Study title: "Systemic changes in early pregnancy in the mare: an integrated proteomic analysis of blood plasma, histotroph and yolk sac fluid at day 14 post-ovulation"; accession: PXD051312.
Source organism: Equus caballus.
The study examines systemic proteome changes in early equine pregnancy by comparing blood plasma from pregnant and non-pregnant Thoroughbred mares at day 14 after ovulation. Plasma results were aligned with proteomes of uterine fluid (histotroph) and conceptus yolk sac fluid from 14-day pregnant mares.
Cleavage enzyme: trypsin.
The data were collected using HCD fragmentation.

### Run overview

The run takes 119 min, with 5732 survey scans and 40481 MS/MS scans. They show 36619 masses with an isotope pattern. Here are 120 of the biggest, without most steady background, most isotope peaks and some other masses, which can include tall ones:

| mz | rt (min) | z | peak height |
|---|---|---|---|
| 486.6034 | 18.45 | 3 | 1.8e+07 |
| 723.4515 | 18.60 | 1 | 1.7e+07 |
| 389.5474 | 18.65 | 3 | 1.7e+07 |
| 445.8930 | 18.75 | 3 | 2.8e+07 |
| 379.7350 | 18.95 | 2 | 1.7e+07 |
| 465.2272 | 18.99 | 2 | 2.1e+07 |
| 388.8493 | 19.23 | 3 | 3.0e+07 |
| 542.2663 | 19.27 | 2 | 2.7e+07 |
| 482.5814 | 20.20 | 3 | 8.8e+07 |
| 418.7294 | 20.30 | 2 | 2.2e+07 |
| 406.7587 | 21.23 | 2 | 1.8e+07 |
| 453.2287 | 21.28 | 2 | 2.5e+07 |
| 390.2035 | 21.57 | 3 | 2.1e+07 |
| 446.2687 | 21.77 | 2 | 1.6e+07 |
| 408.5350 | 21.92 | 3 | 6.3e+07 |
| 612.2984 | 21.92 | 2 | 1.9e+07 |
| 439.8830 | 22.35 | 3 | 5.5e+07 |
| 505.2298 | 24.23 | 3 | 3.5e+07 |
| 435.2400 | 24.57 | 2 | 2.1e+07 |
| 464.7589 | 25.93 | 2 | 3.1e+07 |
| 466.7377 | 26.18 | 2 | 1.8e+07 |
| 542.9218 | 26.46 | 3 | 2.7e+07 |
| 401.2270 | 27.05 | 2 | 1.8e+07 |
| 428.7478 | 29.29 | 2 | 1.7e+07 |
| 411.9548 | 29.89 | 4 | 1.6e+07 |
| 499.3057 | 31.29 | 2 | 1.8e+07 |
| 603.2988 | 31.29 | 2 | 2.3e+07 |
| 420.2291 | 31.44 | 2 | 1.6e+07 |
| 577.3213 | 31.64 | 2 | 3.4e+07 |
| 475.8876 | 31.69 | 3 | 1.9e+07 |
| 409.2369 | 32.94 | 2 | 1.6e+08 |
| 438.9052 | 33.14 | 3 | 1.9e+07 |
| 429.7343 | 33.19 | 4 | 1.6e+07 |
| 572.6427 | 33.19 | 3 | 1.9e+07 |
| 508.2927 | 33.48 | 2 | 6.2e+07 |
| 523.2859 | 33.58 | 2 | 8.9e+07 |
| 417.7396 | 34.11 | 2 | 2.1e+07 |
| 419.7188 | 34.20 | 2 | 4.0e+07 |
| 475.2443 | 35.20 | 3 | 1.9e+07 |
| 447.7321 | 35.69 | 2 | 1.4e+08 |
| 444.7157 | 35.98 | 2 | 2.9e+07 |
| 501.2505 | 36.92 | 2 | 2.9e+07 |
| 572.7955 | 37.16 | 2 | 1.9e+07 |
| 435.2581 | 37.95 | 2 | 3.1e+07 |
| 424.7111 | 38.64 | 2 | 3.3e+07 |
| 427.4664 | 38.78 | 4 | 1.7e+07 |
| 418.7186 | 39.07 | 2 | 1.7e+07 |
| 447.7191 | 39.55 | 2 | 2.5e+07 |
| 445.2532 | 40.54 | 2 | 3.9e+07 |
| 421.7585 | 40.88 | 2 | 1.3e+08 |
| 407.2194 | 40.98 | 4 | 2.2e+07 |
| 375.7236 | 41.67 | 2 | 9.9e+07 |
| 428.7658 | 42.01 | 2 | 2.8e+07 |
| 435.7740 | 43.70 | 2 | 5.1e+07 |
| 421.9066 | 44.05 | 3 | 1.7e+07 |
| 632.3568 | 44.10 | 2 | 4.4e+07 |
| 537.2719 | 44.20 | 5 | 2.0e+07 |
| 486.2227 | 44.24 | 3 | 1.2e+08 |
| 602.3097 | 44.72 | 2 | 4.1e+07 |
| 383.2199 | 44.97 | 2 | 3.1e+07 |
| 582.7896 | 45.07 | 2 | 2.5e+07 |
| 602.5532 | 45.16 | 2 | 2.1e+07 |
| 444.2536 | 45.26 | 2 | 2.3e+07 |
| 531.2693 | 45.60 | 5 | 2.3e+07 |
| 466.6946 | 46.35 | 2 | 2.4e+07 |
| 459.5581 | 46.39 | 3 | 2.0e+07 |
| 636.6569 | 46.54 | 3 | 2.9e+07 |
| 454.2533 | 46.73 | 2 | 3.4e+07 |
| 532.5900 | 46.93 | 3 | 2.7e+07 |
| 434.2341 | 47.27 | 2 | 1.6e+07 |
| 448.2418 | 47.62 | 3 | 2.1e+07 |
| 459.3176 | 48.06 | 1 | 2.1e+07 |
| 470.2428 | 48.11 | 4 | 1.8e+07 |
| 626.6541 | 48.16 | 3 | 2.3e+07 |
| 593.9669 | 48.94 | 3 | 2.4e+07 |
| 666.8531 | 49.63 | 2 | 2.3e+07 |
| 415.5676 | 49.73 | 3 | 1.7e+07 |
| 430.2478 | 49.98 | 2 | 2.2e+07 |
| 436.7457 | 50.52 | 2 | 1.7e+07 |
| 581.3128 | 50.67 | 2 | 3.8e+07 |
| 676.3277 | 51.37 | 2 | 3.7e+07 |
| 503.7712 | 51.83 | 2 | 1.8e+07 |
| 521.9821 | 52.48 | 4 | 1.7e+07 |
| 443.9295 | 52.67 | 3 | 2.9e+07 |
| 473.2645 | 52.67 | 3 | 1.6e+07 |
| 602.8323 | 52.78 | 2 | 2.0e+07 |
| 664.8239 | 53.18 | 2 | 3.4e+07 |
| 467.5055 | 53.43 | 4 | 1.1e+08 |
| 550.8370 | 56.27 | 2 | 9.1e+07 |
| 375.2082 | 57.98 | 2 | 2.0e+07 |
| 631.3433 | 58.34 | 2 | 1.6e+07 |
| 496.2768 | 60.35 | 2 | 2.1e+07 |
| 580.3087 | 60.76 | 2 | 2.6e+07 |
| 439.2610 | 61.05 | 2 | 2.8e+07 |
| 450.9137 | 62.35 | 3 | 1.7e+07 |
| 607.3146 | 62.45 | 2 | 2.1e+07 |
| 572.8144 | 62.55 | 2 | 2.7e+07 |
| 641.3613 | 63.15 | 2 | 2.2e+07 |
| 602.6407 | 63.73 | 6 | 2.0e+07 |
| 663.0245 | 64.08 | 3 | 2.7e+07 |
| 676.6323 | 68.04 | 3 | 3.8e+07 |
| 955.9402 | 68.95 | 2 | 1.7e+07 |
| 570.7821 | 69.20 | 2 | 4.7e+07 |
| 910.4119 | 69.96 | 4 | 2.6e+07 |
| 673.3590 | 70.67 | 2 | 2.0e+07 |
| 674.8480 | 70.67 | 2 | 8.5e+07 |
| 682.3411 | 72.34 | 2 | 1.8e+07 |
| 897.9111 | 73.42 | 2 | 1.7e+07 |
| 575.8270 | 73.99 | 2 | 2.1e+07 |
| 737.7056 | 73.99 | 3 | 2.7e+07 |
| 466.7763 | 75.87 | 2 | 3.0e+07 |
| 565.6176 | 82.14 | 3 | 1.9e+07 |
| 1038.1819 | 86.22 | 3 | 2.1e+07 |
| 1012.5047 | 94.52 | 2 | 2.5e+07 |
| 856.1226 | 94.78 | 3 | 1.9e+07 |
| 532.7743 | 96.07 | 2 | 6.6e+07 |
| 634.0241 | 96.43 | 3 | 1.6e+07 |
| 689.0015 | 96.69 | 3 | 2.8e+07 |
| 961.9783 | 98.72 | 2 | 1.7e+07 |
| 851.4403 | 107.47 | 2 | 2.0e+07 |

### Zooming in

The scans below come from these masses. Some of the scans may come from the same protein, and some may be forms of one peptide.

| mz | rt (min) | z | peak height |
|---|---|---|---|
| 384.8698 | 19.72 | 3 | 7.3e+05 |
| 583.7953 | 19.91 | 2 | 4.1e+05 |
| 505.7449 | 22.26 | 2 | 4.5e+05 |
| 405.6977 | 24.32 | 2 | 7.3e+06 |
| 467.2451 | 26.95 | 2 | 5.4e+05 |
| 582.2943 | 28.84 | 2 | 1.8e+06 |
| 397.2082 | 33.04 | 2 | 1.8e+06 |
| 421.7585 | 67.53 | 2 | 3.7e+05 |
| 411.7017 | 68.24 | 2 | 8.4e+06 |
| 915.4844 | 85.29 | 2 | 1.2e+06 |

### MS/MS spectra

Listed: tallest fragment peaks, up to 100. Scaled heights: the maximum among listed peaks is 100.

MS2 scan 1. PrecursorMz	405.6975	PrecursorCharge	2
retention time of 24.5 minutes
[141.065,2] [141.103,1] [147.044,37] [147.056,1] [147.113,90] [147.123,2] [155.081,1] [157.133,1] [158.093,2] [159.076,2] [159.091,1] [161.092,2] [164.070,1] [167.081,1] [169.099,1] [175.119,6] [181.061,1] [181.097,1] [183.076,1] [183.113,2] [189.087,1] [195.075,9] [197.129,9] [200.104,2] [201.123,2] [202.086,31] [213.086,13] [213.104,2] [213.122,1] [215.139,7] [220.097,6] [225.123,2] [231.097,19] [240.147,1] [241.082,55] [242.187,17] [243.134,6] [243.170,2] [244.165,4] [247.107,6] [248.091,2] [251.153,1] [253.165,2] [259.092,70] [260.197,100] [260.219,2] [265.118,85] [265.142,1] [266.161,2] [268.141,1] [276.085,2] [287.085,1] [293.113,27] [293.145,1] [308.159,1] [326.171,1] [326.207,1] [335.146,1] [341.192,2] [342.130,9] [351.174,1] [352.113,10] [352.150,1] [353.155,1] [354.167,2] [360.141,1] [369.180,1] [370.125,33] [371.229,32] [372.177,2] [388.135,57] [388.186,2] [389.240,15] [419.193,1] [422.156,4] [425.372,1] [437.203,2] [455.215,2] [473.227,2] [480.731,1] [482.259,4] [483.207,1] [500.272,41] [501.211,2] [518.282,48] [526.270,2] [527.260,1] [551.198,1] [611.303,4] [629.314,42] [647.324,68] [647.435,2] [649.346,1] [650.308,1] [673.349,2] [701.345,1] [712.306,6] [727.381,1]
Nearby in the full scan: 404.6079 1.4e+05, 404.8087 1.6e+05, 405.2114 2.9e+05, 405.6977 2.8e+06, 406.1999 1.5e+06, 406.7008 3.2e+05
Peak labels: nothing assigned
Ranked matches: no peptide assigned

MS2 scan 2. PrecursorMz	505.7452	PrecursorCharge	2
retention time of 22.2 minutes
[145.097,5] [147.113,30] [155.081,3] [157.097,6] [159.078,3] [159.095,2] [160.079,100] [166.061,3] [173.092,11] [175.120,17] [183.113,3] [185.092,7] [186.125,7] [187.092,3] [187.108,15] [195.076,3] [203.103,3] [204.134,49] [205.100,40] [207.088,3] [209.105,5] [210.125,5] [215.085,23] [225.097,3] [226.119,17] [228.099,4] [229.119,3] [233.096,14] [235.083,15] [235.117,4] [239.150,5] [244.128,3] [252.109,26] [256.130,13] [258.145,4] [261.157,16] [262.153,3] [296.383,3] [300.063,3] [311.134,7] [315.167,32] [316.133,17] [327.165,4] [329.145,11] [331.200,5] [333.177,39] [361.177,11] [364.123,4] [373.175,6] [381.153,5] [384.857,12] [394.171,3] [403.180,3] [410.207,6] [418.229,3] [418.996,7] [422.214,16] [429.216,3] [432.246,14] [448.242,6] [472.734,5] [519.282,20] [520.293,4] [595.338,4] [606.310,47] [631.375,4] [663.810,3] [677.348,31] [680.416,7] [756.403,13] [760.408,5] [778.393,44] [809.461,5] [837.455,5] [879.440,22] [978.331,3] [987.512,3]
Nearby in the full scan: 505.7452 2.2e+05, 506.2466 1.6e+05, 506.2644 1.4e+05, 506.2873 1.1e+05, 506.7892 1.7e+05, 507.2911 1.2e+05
Peak labels: y1 +K at 147.113, y2 +G at 204.134, y3 +E at 333.177, y4 +V at 432.246, y5 +S at 519.282, y6 +S at 606.310, y7 +A at 677.348, y8 +T at 778.393, y9 +T at 879.440, b2 +MT at 233.096, y2-H2O at 186.125, y2-NH3 at 187.108, y3-H2O at 315.167, b2-H2O at 215.085, b3-H2O at 316.133, a2 at 205.100, internal TA-CO at 145.097, internal TA-H2O at 155.081, internal AS at 159.078, internal TA at 173.092, internal TT-H2O at 185.092, internal TT at 203.103, internal VE at 229.119, internal SVEG at 373.175, internal SSVE at 403.180
Ranked matches:
1. MTTASSVEGK (99%)
Source protein: Dihydrofolate reductase (DHFR, F6PUB9)

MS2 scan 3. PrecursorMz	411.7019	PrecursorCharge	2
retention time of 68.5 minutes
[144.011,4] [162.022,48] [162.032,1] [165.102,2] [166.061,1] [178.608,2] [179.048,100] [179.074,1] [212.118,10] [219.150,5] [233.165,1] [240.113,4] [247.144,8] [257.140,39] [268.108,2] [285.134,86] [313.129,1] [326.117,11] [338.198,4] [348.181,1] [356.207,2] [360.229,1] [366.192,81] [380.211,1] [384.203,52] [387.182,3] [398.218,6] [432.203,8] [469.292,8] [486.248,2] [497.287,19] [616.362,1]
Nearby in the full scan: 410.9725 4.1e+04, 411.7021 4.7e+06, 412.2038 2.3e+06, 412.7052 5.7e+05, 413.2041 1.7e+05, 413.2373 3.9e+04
Peak labels: nothing assigned
Ranked matches: no reliable match

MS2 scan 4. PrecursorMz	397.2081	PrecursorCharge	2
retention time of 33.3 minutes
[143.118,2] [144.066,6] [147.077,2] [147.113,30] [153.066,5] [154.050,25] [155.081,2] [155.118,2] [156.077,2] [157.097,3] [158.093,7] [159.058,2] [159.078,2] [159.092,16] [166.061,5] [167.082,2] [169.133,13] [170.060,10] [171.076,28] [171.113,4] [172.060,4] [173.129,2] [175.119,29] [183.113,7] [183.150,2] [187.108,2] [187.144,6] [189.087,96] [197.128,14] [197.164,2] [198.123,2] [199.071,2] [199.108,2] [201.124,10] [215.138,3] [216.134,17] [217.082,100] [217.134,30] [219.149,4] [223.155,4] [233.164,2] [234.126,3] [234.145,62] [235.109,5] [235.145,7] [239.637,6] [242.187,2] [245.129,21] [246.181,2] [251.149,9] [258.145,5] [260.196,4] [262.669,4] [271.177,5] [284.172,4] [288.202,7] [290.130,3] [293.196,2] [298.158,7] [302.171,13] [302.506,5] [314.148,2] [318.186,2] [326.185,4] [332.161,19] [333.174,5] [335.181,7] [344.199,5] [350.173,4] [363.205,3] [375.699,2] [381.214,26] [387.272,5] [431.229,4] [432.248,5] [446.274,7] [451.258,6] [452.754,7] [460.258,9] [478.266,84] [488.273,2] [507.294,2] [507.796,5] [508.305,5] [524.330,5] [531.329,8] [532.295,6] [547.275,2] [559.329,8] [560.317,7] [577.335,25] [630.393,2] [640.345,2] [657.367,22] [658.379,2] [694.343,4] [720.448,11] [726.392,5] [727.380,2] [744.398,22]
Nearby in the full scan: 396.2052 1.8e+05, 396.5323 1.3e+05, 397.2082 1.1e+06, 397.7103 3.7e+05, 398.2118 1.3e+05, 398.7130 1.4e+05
Peak labels: y1 +K at 147.113, y2 +S at 234.145, y3 +F at 381.214, y4 +P at 478.266, y4^2 at 239.637, y5 +V at 577.335, b2 +SE at 217.082, y2-H2O at 216.134, y3-H2O at 363.205, y4-H2O at 460.258, y5-H2O at 559.329, b2-H2O at 199.071, a2 at 189.087, internal VP-CO at 169.133, internal VP at 197.128, internal PF-CO at 217.134, internal FS at 235.109, internal PF at 245.129, internal PFS-H2O at 314.148, internal PFS at 332.161, internal VPF at 344.199, internal VPFS at 431.229, y2 M+1 at 235.145
Ranked matches:
1. SEVPFSK (95%)
Source protein: Large ribosomal subunit protein eL22 (RPL22, A0A9L0RBY0)

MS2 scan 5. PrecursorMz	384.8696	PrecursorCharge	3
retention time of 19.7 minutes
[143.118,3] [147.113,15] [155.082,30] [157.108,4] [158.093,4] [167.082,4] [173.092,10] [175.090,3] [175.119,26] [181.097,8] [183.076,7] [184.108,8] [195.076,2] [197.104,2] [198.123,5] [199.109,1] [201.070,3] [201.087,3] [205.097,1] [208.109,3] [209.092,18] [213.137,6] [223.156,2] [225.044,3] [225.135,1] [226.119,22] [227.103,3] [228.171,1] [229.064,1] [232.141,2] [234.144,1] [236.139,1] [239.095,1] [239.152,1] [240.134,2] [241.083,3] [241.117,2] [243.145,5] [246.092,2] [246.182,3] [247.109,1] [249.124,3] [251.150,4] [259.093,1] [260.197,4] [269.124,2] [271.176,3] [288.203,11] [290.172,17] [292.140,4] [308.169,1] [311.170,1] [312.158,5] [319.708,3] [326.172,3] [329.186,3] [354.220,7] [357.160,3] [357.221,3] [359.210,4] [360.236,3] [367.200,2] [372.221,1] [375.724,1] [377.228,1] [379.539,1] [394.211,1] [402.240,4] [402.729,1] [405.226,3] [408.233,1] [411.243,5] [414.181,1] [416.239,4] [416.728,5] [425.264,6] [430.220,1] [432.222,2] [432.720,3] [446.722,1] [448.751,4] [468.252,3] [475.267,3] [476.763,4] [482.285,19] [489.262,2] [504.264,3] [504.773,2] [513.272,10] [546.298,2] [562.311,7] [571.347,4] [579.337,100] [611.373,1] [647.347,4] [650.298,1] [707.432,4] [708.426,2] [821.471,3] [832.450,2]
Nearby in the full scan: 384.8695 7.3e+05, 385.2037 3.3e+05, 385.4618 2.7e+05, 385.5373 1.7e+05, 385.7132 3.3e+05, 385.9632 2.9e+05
Peak labels: y1 +R at 175.119, y2 +L at 288.203, y3 +H at 425.264, y3^2 at 213.137, y4 +G at 482.285, y5 +P at 579.337, y5^2 at 290.172, y6 +K at 707.432, y6^2 at 354.220, y7 +N at 821.471, y7^2 at 411.243, y8^2 +M at 476.763, b2 +EA at 201.087, y1-H2O at 157.108, y1-NH3 at 158.093, y2-NH3 at 271.176, y3-NH3 at 408.233, y5-NH3 at 562.311, y7-NH3^2 at 402.729, y8-NH3^2 at 468.252, b2-H2O at 183.076, a2 at 173.092, internal PG at 155.082, internal HL-CO at 223.156, internal NK at 243.145, internal MN at 246.092, internal HL at 251.150, internal PGH at 292.140, internal GHL at 308.169, internal PGHL at 405.226
Ranked matches:
1. EAMNKPGHLR (99%)
Source protein: Dihydrofolate reductase (DHFR, F6PUB9)

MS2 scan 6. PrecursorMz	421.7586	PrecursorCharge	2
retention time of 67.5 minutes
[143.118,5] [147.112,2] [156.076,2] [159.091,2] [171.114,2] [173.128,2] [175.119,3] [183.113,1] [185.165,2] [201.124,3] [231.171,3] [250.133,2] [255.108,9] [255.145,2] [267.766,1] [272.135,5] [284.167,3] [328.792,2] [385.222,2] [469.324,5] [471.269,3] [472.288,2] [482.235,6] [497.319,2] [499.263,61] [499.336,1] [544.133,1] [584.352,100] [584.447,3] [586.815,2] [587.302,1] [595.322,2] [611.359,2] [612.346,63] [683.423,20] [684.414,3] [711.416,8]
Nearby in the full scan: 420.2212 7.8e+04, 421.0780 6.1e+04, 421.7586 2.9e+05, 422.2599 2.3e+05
Peak labels: y2 +VL at 231.171, b2 +DR at 272.135, b3 +I at 385.222, b4 +N at 499.263, b4^2 at 250.133, b5 +L at 612.346, b6 +V at 711.416, b2-NH3 at 255.108, b4-NH3 at 482.235, b5-NH3 at 595.322, a4 at 471.269, a5 at 584.352, a6 at 683.423, internal RINL at 497.319
Ranked matches:
1. DRINLVL (95%)
Source protein: Dihydrofolate reductase (DHFR, F6PUB9)

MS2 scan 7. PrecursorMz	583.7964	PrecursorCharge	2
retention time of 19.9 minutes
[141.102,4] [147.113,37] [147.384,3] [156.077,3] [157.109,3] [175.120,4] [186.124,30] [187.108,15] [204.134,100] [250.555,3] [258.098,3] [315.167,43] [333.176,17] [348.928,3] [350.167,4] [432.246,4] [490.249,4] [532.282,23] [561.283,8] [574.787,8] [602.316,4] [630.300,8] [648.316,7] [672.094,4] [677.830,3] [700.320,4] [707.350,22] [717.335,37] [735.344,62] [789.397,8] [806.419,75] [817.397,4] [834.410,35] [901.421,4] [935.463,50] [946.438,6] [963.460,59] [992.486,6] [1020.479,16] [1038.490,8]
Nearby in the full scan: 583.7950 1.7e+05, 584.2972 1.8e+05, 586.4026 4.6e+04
Relative to scan 2, this peptide measures about 156.10 Da heavier. Shared peaks include scan 2's y1, y2, y3 and y4.
Peak labels: y1 +K at 147.113, y2 +G at 204.134, y3 +E at 333.176, y4 +V at 432.246, b4 at 490.249, b5 +A at 561.283, b6 +S at 648.316, b7 +S at 735.344, b8 +V at 834.410, b9 +E at 963.460, b10 +G at 1020.479, y2-H2O at 186.124, y2-NH3 at 187.108, y3-H2O at 315.167, y10-H2O at 992.486, b6-H2O at 630.300, b7-H2O at 717.335, b8-NH3 at 817.397, b9-NH3 at 946.438, a7 at 707.350, a8 at 806.419, a9 at 935.463, precursor-H2O^2 at 574.787
Ranked matches:
1. RMTTASSVEGK (99%)
Source protein: Dihydrofolate reductase (DHFR, F6PUB9)

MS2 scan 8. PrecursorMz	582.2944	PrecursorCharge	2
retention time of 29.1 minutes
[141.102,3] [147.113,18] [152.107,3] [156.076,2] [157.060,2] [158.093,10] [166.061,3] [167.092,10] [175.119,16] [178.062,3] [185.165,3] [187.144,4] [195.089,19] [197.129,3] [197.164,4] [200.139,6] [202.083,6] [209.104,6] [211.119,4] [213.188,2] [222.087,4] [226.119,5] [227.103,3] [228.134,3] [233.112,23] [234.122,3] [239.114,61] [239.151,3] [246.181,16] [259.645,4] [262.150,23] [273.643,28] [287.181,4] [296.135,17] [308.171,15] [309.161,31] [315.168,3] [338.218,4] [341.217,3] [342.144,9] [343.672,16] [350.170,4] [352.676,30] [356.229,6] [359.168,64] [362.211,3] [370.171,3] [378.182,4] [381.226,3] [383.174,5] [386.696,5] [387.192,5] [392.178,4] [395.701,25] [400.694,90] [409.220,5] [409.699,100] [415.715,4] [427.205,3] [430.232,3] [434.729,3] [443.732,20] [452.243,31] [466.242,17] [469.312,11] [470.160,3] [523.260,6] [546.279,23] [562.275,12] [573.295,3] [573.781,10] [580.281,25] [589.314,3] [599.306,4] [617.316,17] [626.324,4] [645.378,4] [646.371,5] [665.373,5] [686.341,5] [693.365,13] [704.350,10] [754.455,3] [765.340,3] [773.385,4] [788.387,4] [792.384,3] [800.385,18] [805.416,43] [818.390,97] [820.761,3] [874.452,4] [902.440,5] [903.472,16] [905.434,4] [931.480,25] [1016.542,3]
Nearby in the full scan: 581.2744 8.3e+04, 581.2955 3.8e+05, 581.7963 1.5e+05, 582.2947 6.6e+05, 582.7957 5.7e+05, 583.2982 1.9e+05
Peak labels: y1 +R at 175.119, y2 +S at 262.150, y7 at 805.416, b3 +RSD at 359.168, b6 +PAV at 626.324, b7 +F at 773.385, b8 +E at 902.440, y1-NH3 at 158.093, y7-NH3 at 788.387, b3-NH3 at 342.144, precursor-H2O^2 at 573.295, precursor-NH3^2 at 573.781
Ranked matches:
1. RSDPAVFESR (55%)
Source protein: ATP synthase mitochondrial F1 complex assembly factor 1 (ATPAF1, A0A9L0T6G4), if the peptide is right

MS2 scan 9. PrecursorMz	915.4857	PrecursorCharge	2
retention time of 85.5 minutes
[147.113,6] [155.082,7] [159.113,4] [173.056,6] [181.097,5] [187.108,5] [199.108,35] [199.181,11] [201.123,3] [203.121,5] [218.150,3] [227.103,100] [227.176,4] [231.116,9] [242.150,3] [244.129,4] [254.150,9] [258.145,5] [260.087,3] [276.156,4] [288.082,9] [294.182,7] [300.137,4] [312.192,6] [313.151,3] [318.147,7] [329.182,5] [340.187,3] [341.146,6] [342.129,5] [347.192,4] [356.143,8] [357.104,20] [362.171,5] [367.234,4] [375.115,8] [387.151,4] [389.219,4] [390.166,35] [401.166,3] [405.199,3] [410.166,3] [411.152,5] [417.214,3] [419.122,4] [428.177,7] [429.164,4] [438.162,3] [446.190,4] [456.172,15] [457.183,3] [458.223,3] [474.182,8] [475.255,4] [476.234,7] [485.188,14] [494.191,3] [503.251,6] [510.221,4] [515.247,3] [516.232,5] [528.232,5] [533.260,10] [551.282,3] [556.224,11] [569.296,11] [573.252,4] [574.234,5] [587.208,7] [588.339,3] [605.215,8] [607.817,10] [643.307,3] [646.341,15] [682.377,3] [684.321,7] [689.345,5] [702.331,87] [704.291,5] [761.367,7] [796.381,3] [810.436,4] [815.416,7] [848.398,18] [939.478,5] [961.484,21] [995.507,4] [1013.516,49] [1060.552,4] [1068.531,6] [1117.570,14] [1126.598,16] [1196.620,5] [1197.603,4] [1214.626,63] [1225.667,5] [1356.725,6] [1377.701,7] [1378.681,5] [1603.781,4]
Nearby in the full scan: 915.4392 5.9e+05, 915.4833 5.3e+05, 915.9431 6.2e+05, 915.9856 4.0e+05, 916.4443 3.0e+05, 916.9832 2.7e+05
Peak labels: y1 +K at 147.113, y2 +E at 276.156, y3 +E at 405.199, y4 +Q at 533.260, y5 +I at 646.341, y6 +D at 761.367, y7 +S at 848.398, y8 +L at 961.484, y9 +V at 1060.552, y10 +G at 1117.570, y11 +P at 1214.626, y11^2 at 607.817, y12 +Y at 1377.701, y12^2 at 689.345, y14 +PE at 1603.781, b2 +LL at 227.176, y2-H2O at 258.145, y4-H2O at 515.247, y4-NH3 at 516.232, y11-H2O at 1196.620, y11-NH3 at 1197.603, a2 at 199.181, internal PGV at 254.150, internal YPG at 318.147, internal LPE at 340.187, internal PGVL at 367.234, internal QEE at 387.151, internal PEY at 390.166, internal YPGV at 417.214, internal LPEY at 503.251, internal PGVLSD at 569.296, internal PEYPGV at 643.307
Ranked matches:
1. LLPEYPGVLSDIQEEK (90%)
Source protein: Dihydrofolate reductase (DHFR, F6PUB9)
Likely co-fragmented peptide: DGDSVMVLPTIPEEEAK, charge 2, m/z 915.44; its peaks: b2 at 173.056, y2 at 218.150, b3 at 288.082, y3 at 347.192, b4 at 375.115, b5 at 474.182, y4 at 476.234, y6 at 702.331, b7 at 704.291, y7 at 815.416, y9 at 1013.516, y10 at 1126.598, y11 at 1225.667

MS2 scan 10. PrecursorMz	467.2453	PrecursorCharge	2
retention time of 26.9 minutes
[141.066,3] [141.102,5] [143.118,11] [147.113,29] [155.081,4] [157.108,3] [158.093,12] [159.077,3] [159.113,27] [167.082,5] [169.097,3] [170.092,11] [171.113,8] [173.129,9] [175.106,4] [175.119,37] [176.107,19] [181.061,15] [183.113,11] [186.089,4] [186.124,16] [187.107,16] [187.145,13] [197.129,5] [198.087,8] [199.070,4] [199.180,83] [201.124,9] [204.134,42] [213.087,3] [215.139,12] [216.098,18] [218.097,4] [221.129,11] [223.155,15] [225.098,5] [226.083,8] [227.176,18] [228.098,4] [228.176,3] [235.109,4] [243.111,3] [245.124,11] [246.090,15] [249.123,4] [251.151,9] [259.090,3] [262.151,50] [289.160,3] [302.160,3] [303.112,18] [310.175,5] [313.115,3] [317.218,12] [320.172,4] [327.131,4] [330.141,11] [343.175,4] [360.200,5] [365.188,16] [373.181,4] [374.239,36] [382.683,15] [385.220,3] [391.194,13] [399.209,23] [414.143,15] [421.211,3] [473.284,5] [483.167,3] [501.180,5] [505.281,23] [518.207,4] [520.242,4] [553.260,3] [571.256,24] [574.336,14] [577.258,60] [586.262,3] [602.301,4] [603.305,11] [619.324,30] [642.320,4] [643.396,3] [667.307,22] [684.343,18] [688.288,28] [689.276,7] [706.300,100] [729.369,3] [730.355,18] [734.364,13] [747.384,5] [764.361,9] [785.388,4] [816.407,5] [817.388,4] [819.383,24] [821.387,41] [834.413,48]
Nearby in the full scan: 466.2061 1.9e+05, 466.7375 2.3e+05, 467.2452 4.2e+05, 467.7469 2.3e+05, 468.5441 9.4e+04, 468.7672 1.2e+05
Peak labels: y1 +K at 147.113, y2 +G at 204.134, y3 +I at 317.218, y4 +G at 374.239, y5 +M at 505.281, y6 +N at 619.324, y7 +Q at 747.384, y8 +S at 834.413, b2 +VS at 187.107, b7 at 730.355, y2-H2O at 186.124, y6-NH3 at 602.301, y8-H2O at 816.407, y8-NH3 at 817.388, b2-H2O at 169.097, a2 at 159.113, internal NMG at 303.112, internal SQN at 330.141
Ranked matches:
1. VSQNMGIGK (99%)
Source protein: Dihydrofolate reductase (DHFR, F6PUB9)

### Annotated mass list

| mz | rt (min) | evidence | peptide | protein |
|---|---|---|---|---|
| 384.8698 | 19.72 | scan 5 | EAMNKPGHLR | DHFR |
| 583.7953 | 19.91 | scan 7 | RMTTASSVEGK | DHFR |
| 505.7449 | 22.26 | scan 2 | MTTASSVEGK | DHFR |
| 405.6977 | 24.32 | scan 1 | unknown | - |
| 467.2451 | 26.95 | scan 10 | VSQNMGIGK | DHFR |
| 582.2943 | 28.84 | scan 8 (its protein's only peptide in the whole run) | RSDPAVFESR (uncertain) | ATPAF1, if the peptide is right (rests on one peptide) |
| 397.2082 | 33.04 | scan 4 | SEVPFSK | RPL22 |
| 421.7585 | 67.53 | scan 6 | DRINLVL | DHFR |
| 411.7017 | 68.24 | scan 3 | unknown | - |
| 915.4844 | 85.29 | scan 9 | LLPEYPGVLSDIQEEK | DHFR |

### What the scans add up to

- Scans 2, 5, 6, 7, 9 and 10: 6 peptides of Dihydrofolate reductase (DHFR, F6PUB9). These scans cover residues 11-19, 37-47, 70-76, 145-154 and 180-195 of its 208 residues.